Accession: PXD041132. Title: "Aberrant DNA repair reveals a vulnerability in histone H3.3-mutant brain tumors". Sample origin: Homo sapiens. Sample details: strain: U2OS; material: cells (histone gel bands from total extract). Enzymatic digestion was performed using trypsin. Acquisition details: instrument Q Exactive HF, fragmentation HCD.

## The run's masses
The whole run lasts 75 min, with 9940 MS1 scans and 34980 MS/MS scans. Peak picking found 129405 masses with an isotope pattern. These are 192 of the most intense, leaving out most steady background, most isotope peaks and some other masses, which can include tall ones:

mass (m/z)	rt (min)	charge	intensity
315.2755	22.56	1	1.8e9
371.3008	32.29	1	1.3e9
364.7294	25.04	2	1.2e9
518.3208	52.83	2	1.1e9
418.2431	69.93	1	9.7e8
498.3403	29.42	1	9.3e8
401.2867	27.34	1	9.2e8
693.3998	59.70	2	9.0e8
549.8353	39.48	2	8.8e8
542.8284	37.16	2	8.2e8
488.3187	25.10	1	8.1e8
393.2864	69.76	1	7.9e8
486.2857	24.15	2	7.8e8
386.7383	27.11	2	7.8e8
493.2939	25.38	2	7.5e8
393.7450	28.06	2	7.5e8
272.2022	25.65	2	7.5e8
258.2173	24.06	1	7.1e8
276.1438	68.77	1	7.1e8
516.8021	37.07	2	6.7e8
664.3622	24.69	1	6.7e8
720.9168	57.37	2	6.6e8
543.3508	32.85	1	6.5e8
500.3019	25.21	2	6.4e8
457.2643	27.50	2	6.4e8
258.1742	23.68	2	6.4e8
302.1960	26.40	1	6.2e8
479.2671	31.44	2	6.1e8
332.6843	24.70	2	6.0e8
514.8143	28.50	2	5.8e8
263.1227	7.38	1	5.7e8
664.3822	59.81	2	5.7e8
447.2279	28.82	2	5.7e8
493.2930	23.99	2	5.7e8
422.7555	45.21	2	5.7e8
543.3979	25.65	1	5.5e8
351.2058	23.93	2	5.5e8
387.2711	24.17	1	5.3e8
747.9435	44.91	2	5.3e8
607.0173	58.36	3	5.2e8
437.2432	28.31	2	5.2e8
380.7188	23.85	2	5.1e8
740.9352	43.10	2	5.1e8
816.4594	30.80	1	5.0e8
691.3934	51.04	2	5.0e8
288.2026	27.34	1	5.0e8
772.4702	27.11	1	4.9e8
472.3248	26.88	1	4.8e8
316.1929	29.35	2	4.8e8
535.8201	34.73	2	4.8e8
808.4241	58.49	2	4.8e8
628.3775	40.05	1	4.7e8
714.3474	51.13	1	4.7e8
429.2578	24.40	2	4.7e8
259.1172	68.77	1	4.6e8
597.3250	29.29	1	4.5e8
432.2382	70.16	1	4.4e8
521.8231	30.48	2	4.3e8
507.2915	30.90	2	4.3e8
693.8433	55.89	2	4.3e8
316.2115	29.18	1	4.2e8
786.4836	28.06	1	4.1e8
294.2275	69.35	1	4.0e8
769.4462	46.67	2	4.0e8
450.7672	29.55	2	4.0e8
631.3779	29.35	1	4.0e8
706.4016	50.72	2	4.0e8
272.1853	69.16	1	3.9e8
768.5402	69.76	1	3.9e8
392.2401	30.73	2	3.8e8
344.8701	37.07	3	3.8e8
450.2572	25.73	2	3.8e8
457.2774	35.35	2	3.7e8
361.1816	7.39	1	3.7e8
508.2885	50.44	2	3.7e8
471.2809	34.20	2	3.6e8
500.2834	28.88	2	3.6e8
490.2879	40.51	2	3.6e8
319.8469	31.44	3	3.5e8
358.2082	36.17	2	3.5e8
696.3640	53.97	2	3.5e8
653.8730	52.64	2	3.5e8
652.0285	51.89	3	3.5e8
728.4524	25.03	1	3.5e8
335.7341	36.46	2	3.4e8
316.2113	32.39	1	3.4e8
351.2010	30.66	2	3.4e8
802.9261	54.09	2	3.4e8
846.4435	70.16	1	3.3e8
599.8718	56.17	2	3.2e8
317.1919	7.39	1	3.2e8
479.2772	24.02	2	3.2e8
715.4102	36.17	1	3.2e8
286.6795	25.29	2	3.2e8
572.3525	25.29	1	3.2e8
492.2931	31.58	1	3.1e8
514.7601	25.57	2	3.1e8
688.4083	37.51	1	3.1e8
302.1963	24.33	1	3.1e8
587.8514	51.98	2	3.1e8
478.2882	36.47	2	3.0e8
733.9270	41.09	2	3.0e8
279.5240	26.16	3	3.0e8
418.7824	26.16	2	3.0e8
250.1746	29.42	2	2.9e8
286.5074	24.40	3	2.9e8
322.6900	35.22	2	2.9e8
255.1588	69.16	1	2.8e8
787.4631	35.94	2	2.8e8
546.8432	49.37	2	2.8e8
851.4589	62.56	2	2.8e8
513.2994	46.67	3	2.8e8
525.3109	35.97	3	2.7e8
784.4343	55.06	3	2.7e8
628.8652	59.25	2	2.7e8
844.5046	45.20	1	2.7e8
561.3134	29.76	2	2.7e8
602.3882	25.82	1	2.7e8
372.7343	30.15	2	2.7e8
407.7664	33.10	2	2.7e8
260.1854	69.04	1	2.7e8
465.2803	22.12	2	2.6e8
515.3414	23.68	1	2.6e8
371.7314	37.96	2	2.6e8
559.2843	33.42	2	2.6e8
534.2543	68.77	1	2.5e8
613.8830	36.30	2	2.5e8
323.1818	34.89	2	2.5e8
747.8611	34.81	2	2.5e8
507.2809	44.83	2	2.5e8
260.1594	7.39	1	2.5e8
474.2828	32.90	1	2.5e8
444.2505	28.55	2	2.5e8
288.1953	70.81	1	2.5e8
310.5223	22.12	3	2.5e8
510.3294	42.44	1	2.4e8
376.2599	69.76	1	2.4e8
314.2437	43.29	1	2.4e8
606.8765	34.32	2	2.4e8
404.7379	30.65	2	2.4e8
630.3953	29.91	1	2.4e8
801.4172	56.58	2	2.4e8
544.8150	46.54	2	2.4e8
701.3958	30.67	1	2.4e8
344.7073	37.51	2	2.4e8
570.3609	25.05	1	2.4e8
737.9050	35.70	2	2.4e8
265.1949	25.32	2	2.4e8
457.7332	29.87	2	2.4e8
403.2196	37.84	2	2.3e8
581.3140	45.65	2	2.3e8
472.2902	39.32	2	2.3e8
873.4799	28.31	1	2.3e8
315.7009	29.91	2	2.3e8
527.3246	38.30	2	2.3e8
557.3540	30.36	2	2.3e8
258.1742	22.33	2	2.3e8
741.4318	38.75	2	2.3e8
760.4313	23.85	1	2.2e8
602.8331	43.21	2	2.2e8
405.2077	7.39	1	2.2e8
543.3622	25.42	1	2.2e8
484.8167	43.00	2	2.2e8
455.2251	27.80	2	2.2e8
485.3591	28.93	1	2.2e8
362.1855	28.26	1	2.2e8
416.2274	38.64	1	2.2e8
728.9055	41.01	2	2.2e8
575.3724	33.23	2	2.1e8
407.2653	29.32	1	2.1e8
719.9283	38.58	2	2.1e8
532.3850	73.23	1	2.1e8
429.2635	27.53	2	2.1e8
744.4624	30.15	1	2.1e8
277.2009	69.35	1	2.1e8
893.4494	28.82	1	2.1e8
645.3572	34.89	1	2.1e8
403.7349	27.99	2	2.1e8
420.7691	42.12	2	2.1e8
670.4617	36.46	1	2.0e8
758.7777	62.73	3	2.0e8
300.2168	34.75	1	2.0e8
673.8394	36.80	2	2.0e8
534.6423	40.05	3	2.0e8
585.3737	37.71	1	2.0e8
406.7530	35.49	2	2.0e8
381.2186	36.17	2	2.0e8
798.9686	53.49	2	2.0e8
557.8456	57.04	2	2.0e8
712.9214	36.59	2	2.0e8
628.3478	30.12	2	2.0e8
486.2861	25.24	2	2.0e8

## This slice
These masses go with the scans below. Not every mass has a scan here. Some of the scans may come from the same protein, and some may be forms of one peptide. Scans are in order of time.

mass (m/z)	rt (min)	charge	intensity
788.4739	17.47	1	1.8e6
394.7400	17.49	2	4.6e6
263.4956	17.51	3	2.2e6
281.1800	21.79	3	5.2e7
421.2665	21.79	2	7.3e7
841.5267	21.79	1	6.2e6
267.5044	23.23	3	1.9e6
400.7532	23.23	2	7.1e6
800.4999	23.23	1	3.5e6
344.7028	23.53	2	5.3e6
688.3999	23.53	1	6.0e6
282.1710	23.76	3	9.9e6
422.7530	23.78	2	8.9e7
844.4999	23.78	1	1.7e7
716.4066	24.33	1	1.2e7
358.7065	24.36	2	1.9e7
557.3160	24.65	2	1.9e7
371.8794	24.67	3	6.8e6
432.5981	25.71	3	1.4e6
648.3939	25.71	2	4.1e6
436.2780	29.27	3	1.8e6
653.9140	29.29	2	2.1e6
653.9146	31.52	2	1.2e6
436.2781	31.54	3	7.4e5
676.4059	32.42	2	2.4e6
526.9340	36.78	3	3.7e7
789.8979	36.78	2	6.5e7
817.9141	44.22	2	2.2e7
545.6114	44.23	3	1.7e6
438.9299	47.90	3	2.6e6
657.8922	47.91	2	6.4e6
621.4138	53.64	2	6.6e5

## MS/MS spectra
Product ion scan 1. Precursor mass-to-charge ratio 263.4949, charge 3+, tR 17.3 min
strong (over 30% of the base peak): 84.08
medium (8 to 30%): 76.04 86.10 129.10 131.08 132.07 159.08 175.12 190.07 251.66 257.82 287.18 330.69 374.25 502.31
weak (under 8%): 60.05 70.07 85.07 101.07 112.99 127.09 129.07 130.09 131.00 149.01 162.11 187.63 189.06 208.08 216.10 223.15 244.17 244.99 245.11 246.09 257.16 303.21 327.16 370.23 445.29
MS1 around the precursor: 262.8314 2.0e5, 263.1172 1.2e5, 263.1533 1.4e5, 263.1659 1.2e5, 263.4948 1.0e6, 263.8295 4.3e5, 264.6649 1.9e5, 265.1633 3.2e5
Matched peaks: 175.12: y1; 303.21: y2; 374.25: y3; 187.63: y3^2; 445.29: y4; 223.15: y4^2; 502.31: y5; 251.66: y5^2; 330.69: y7^2; 327.16: b4-17; 257.82: precursor-17^3; 216.10: int SAG; 60.05: S immonium; 84.08: K-17 immonium
Peptide matches:
* KSAGAAKR [high]

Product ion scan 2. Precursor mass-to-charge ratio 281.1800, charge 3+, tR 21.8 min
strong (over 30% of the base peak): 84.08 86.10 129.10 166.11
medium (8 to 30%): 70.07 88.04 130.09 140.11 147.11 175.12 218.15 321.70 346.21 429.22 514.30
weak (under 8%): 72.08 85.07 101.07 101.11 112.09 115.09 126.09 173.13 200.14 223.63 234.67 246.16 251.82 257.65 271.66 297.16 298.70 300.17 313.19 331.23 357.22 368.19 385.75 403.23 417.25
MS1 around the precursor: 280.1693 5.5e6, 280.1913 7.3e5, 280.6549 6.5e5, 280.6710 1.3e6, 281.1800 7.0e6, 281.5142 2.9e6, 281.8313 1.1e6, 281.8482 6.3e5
Matched peaks: 147.11: y1; 218.15: y2; 346.21: y4; 417.25: y5; 514.30: y6; 257.65: y6^2; 321.70: y7^2; 385.75: y8^2; 200.14: b2; 129.10: y1-18; 130.09: y1-17; 313.19: y7-17^2; 297.16: int PAGA; 368.19: int PAGAA; 70.07: P immonium; 84.08: K-17 immonium; 101.11: K immonium
Peptide matches:
* AKKPAGAAK [very high]

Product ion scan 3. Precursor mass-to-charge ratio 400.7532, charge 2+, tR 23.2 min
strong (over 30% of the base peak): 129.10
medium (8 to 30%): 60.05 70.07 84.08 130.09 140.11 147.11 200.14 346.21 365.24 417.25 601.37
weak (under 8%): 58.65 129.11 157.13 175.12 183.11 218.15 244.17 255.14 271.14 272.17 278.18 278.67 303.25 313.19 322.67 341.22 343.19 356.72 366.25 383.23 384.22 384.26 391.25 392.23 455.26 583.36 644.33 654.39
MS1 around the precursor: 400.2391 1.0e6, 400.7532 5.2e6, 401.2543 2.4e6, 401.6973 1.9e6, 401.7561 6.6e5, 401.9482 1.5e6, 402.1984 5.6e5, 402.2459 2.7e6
Matched peaks: 147.11: y1; 218.15: y2; 346.21: y4; 417.25: y5; 601.37: y6; 365.24: y7^2; 200.14: b2; 384.26: b3; 583.36: b6; 654.39: b7; 129.10: y1-18; 130.09: y1-17; 356.72: y7-17^2; 183.11: b2-17; 271.14: int AGAA; 313.19: int K[Propionyl]AG; 84.08: K-17 immonium
Peptide matches:
* AKK[Propionyl]AGAAK [high]

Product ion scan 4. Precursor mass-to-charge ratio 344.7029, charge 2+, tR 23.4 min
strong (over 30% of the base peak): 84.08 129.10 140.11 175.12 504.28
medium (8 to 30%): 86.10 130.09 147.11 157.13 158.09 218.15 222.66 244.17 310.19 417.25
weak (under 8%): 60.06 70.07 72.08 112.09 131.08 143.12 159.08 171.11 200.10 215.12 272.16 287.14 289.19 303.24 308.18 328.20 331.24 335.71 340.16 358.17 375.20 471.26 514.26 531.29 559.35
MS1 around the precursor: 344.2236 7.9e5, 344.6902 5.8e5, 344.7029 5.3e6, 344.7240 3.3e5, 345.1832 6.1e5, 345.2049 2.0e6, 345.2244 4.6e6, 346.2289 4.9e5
Matched peaks: 147.11: y1; 218.15: y2; 289.19: y3; 417.25: y5; 504.28: y6; 272.16: b2; 471.26: b5; 129.10: y1-18; 130.09: y1-17; 328.20: y4-18; 157.13: a1; 244.17: a2; 200.10: int AGA; 287.14: int SAGA; 84.08: K-17 immonium
Peptide matches:
* K[Propionyl]SAGAAK [high]

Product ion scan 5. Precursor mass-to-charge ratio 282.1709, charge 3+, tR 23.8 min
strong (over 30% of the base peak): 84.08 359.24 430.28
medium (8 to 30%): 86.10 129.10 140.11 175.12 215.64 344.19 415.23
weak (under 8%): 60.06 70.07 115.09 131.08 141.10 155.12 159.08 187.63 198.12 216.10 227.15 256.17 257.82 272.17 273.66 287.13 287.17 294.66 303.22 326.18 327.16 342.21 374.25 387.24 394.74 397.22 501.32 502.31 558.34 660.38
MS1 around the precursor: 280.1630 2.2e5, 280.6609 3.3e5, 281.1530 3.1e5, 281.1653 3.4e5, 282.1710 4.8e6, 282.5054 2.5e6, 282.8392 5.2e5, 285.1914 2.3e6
Compared with scan 1, the neutral mass is about 56.03 Da heavier. The peaks in common include scan 1's y1. Moved by the same mass, divided by the ion's charge: that scan's y2 to 359.24, y3 to 430.28, y3^2 to 215.64, y4 to 501.32, y5 to 558.34.
Matched peaks: 175.12: y1; 359.24: y2; 430.28: y3; 215.64: y3^2; 501.32: y4; 558.34: y5; 287.17: b3; 344.19: b4; 415.23: b5; 342.21: y2-17; 198.12: b2-18; 326.18: b4-18; 327.16: b4-17; 397.22: b5-18; 387.24: a5; 131.08: int SA-28; 159.08: int SA; 216.10: int SAG; 256.17: int AK[Propionyl]; 287.13: int SAGA; 84.08: K-17 immonium
Peptide matches:
* KSAGAAK[Propionyl]R [high]

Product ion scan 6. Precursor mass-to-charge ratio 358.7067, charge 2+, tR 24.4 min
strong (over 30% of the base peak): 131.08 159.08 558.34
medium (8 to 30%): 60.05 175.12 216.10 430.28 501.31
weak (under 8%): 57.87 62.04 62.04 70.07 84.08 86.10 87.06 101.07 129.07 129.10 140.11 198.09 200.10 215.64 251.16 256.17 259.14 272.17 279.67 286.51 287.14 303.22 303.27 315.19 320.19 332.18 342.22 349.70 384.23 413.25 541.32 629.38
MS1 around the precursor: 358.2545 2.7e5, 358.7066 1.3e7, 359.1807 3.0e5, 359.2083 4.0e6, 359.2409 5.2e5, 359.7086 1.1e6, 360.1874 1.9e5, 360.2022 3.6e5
Relative to scan 5, the neutral mass is about 128.09 Da lighter. Shared peaks include that scan's y1, y3, y4 and y5. Moved by the same mass: scan 5's b3 to 159.08 (b2 here), b4 to 216.10 (b3 here), b5 to 287.14 (b4 here).
Matched peaks: 175.12: y1; 430.28: y3; 501.31: y4; 251.16: y4^2; 558.34: y5; 279.67: y5^2; 629.38: y6; 315.19: y6^2; 159.08: b2; 216.10: b3; 287.14: b4; 342.22: y2-17; 413.25: y3-17; 198.09: b3-18; 60.05: a1; 131.08: a2; 259.14: a4; 349.70: precursor-18^2; 101.07: int AG-28; 129.07: int AG; 200.10: int AGA; 256.17: int AK[Propionyl]; 384.23: int GAAK[Propionyl]
Peptide matches:
* SAGAAK[Propionyl]R [high]

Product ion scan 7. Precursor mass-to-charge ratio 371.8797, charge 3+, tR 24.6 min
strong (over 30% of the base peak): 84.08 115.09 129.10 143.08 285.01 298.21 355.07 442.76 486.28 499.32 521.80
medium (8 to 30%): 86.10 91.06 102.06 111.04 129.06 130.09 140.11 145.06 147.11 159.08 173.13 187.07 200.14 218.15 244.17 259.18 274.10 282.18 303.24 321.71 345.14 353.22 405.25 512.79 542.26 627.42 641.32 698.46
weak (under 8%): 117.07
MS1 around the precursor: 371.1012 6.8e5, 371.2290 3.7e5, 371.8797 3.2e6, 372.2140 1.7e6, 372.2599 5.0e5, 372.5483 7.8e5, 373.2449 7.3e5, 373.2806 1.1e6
Matched peaks: 147.11: y1; 218.15: y2; 499.32: y4; 627.42: y5; 698.46: y6; 442.76: y8^2; 486.28: y9^2; 521.80: y10^2; 143.08: b2; 129.10: y1-18; 130.09: y1-17; 200.14: y2-18; 405.25: y7-18^2; 512.79: y10-18^2; 115.09: a2; 117.07: int SG-28; 145.06: int SG; 159.08: int AS; 187.07: int GE; 274.10: int SGE; 282.18: int PK[Propionyl]; 345.14: int ASGE; 353.22: int PK[Propionyl]A; 84.08: K-17 immonium; 102.06: E immonium
Peptide matches:
* AASGEAKPK[Propionyl]AK [high]

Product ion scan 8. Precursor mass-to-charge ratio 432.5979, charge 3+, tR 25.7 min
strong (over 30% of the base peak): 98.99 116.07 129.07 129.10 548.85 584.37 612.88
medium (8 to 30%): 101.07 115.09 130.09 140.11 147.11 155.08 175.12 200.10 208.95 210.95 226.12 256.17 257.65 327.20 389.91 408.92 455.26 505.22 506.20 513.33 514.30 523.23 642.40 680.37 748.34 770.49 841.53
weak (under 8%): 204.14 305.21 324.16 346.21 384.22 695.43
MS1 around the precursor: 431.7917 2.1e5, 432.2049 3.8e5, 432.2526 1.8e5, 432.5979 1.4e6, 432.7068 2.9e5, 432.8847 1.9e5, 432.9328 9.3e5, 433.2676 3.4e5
Relative to scan 2, this peptide measures about 454.25 Da heavier. Recurring here: scan 2's y1, y4, y6 and y6^2. Moved by the same mass, divided by the ion's charge: that scan's y8^2 to 612.88 (y13^2 here).
Matched peaks: 147.11: y1; 346.21: y4; 514.30: y6; 257.65: y6^2; 642.40: y7; 770.49: y8; 841.53: y9; 513.33: y10^2; 548.85: y11^2; 584.37: y12^2; 389.91: y12^3; 612.88: y13^2; 408.92: y13^3; 129.07: b2; 200.10: b3; 455.26: b5; 129.10: y1-18; 130.09: y1-17; 101.07: a2; 226.12: int PAG; 256.17: int AK[Propionyl]; 327.20: int AAK[Propionyl]; 384.22: int GAAK[Propionyl]
Peptide matches:
* AGAAK[Propionyl]AKKPAGAAK [high]

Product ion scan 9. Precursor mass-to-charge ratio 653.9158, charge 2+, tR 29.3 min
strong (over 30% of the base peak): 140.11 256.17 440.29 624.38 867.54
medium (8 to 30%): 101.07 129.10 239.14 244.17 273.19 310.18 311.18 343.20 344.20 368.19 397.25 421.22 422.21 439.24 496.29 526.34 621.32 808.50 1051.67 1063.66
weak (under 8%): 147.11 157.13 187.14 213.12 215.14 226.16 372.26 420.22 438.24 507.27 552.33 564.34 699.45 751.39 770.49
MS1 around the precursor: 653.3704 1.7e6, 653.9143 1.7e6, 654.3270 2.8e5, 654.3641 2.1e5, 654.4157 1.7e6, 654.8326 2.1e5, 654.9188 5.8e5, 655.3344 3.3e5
Matched peaks: 147.11: y1; 244.17: y2; 372.26: y3; 699.45: y7; 770.49: y8; 867.54: y9; 1051.67: y10; 526.34: y10^2; 256.17: b2; 440.29: b3; 1063.66: b10; 129.10: y1-18; 226.16: y2-18; 239.14: b2-17; 368.19: int PAGAA; 496.29: int PAGAAK
Peptide matches:
* AK[Propionyl]K[Propionyl]PAGAAKKPK [high]

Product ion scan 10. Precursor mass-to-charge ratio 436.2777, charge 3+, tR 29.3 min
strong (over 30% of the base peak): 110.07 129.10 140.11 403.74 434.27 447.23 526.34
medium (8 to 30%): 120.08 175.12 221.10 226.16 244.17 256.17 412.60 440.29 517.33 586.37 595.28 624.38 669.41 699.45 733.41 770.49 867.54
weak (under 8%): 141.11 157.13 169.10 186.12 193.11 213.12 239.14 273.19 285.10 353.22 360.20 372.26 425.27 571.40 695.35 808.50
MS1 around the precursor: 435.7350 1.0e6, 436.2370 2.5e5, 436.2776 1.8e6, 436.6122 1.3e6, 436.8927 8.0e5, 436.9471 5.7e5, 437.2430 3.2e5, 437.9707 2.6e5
The same neutral mass as scan 9, at another charge and at about the same time. Shared peaks include that scan's b2, b3, y2, y3, y7, y8, y9 and y10^2.
Matched peaks: 244.17: y2; 372.26: y3; 571.40: y5; 699.45: y7; 770.49: y8; 867.54: y9; 434.27: y9^2; 526.34: y10^2; 412.60: y11^3; 256.17: b2; 440.29: b3; 129.10: y1-18; 226.16: y2-18; 239.14: b2-17; 353.22: int K[Propionyl]PA
Peptide matches:
* AK[Propionyl]K[Propionyl]PAGAAKKPK [high]

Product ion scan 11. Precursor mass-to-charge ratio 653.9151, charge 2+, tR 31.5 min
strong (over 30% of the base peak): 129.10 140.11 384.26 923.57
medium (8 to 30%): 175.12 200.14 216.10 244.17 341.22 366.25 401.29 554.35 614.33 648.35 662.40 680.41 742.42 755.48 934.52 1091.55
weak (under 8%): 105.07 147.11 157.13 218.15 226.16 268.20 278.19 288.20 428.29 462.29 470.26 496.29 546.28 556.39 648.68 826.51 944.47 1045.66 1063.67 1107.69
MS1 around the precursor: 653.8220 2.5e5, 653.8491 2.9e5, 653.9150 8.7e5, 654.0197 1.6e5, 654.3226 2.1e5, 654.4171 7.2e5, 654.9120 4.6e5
The same precursor as scan 9, but 2 min later. A modification may sit on another residue here, which would move the fragments between the two sites. The peaks in common include scan 9's b10, y1 and y2.
Matched peaks: 147.11: y1; 244.17: y2; 428.29: y3; 556.39: y4; 755.48: y7; 826.51: y8; 923.57: y9; 462.29: y9^2; 1107.69: y10; 554.35: y10^2; 200.14: b2; 384.26: b3; 680.41: b7; 1063.67: b10; 129.10: y1-18; 226.16: y2-18; 341.22: y6-17^2; 366.25: b3-18; 662.40: b7-18; 1045.66: b10-18; 496.29: int PAGAAK
Peptide matches:
* AKK[Propionyl]PAGAAKK[Propionyl]PK [high]

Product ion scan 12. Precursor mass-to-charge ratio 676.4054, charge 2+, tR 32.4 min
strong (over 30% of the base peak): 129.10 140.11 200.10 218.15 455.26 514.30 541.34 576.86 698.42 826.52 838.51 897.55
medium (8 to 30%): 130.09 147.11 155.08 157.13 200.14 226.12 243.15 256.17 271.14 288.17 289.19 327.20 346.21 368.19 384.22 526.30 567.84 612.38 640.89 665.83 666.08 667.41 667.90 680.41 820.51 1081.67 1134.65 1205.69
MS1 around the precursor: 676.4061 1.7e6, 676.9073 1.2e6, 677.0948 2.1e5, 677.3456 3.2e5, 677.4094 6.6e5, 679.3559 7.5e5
Compared with scan 8, the neutral mass is about 56.02 Da heavier. The peaks in common include scan 8's b3, b5, y1, y4 and y6. Shifted by that mass, divided by the ion's charge: that scan's y7 to 698.42, y8 to 826.52, y9 to 897.55, y10^2 to 541.34, y11^2 to 576.86.
Matched peaks: 147.11: y1; 218.15: y2; 289.19: y3; 346.21: y4; 514.30: y6; 698.42: y7; 826.52: y8; 897.55: y9; 1081.67: y10; 541.34: y10^2; 576.86: y11^2; 612.38: y12^2; 640.89: y13^2; 200.10: b3; 271.14: b4; 455.26: b5; 526.30: b6; 838.51: b8; 1134.65: b12; 567.84: b12^2; 129.10: y1-18; 130.09: y1-17; 200.14: y2-18; 820.51: b8-18; 243.15: a4; 667.90: precursor-17^2; 226.12: int PAG; 256.17: int AK[Propionyl]; 327.20: int AAK[Propionyl]; 368.19: int PAGAA
Peptide matches:
* AGAAK[Propionyl]AKK[Propionyl]PAGAAK [high]

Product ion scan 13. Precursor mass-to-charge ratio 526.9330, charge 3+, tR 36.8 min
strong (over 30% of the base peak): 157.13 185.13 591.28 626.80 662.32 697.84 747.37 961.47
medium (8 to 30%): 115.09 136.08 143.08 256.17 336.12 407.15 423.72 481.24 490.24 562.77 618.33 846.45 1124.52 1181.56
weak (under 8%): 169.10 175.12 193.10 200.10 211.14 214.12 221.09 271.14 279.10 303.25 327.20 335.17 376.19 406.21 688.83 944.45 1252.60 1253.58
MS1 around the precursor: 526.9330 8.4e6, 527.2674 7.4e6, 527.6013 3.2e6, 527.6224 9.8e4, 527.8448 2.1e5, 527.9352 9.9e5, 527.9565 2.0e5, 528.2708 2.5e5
Matched peaks: 175.12: y1; 376.19: y3; 490.24: y4; 747.37: y6; 846.45: y7; 423.72: y7^2; 481.24: y8^2; 1124.52: y9; 562.77: y9^2; 1181.56: y10; 591.28: y10^2; 1252.60: y11; 626.80: y11^2; 662.32: y12^2; 697.84: y13^2; 185.13: b2; 256.17: b3; 327.20: b4; 961.47: b10; 944.45: y8-17; 688.83: y13-18^2; 157.13: a2; 115.09: int AA-28; 143.08: int AA; 193.10: int GY-28; 200.10: int AAG; 214.12: int AAA; 221.09: int GY; 271.14: int AAAG; 279.10: int YD; 336.12: int GYD; 407.15: int AGYD; 136.08: Y immonium
Peptide matches:
* ALAAAGYDVEKNNSR [very high]

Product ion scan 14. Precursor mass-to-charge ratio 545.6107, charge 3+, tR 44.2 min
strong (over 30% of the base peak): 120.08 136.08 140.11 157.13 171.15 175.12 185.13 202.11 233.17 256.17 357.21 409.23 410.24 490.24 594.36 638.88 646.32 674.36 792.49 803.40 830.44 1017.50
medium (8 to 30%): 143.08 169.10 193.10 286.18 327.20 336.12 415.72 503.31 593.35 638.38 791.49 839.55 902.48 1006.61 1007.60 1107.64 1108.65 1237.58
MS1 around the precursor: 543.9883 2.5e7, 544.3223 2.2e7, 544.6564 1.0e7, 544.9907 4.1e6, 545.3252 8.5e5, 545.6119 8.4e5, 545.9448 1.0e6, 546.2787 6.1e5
Relative to scan 13, the neutral mass is about 56.03 Da heavier. The peaks in common include that scan's b2, b3, b4, y1 and y4. Moved by the same mass: scan 13's y6 to 803.40, y7 to 902.48, y10 to 1237.58.
Matched peaks: 175.12: y1; 490.24: y4; 674.36: y5; 803.40: y6; 902.48: y7; 1017.50: y8; 1237.58: y10; 185.13: b2; 256.17: b3; 327.20: b4; 157.13: a2; 336.12: int GYD; 136.08: Y immonium
Peptide matches:
* ALAAAGYDVEK[Propionyl]NNSR [high]

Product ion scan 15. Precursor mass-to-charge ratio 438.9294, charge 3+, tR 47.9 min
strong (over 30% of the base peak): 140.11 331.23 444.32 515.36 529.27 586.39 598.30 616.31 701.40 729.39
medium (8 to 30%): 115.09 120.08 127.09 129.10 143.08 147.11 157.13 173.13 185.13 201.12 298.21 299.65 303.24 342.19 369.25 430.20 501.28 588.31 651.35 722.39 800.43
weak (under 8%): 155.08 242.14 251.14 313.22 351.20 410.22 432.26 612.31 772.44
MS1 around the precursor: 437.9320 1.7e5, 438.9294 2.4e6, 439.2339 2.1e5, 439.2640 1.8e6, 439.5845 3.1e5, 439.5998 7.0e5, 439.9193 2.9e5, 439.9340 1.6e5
Matched peaks: 147.11: y1; 331.23: y2; 444.32: y3; 515.36: y4; 586.39: y5; 430.20: b4; 529.27: b5; 616.31: b6; 729.39: b7; 800.43: b8; 129.10: y1-18; 313.22: y2-18; 598.30: b6-18; 299.65: b6-18^2; 501.28: a5; 588.31: a6; 701.40: a7; 115.09: int AA-28; 143.08: int AA; 157.13: int LA-28; 173.13: int SL-28; 185.13: int LA; 201.12: int SL; 298.21: int LK[Propionyl]; 369.25: int ALK[Propionyl]
Peptide matches:
* ERSGVSLAALK[Propionyl]K [high]

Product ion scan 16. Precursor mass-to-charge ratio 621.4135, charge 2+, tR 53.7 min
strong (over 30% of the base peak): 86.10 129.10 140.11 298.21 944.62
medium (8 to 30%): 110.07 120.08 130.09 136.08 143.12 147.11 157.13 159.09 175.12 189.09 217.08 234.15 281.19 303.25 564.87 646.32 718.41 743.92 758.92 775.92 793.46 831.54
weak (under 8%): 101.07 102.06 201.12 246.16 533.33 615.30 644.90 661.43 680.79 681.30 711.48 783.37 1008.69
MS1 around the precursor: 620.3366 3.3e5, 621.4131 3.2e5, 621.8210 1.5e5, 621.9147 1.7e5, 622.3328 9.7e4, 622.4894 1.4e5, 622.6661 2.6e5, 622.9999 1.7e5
Matched peaks: 147.11: y1; 234.15: y2; 533.33: y5; 661.43: y6; 831.54: y8; 944.62: y9; 564.87: y10^2; 298.21: b2; 1008.69: b9; 129.10: y1-18; 130.09: y1-17; 281.19: b2-17; 201.12: int SL; 86.10: L/I immonium
Peptide matches:
* IK[Propionyl]LGLKSLVSK [low]
* IK[Propionyl]LGIKSLVSK [low]

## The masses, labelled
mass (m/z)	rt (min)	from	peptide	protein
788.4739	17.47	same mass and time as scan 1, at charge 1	KSAGAAKR	H1-4
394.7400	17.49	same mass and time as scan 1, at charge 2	KSAGAAKR	H1-4
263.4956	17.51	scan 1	KSAGAAKR	H1-4
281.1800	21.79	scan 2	AKKPAGAAK	H1-4
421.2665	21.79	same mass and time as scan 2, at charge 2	AKKPAGAAK	H1-4
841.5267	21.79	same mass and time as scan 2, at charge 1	AKKPAGAAK	H1-4
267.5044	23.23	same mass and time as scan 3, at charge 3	AKK[Propionyl]AGAAK	H1-4 (or a close relative)
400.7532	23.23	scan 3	AKK[Propionyl]AGAAK	H1-4 (or a close relative)
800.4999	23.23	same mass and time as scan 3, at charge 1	AKK[Propionyl]AGAAK	H1-4 (or a close relative)
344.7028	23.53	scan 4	K[Propionyl]SAGAAK	H1-4
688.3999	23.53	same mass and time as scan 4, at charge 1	K[Propionyl]SAGAAK	H1-4
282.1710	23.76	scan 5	KSAGAAK[Propionyl]R	H1-4
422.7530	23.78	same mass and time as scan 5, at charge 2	KSAGAAK[Propionyl]R	H1-4
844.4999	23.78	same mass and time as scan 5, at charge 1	KSAGAAK[Propionyl]R	H1-4
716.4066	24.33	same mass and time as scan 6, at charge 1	SAGAAK[Propionyl]R	H1-4 (or a close relative)
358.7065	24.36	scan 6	SAGAAK[Propionyl]R	H1-4 (or a close relative)
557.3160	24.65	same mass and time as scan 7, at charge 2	AASGEAKPK[Propionyl]AK	H1-4 (or a close relative)
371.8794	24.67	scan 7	AASGEAKPK[Propionyl]AK	H1-4 (or a close relative)
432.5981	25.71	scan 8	AGAAK[Propionyl]AKKPAGAAK	H1-4
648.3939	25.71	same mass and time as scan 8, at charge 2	AGAAK[Propionyl]AKKPAGAAK	H1-4
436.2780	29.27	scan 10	AK[Propionyl]K[Propionyl]PAGAAKKPK	H1-4
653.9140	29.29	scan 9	AK[Propionyl]K[Propionyl]PAGAAKKPK	H1-4
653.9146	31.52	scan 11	AKK[Propionyl]PAGAAKK[Propionyl]PK	H1-4
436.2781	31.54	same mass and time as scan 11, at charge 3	AKK[Propionyl]PAGAAKK[Propionyl]PK	H1-4
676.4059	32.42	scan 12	AGAAK[Propionyl]AKK[Propionyl]PAGAAK	H1-4
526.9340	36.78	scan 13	ALAAAGYDVEKNNSR	H1-4 (or a close relative)
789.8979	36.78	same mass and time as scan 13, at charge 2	ALAAAGYDVEKNNSR	H1-4 (or a close relative)
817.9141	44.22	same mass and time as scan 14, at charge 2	ALAAAGYDVEK[Propionyl]NNSR	H1-4 (or a close relative)
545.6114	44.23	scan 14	ALAAAGYDVEK[Propionyl]NNSR	H1-4 (or a close relative)
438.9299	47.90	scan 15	ERSGVSLAALK[Propionyl]K	H1-4 (or a close relative)
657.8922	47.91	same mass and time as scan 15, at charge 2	ERSGVSLAALK[Propionyl]K	H1-4 (or a close relative)
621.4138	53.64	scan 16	IK[Propionyl]LGLKSLVSK (I or L uncertain)	H1-4 (or a close relative)

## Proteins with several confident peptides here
- Scans 1, 2, 3, 4, 5, 6, 7, 8, 9, 10, 11, 12, 13, 14, 15 and 16: 11 peptides of Histone H1.4 (H1-4, P10412). These scans cover residues 26-33, 53-90 and 111-139 of its 219 residues. 6 of the peptides could also come from a close relative.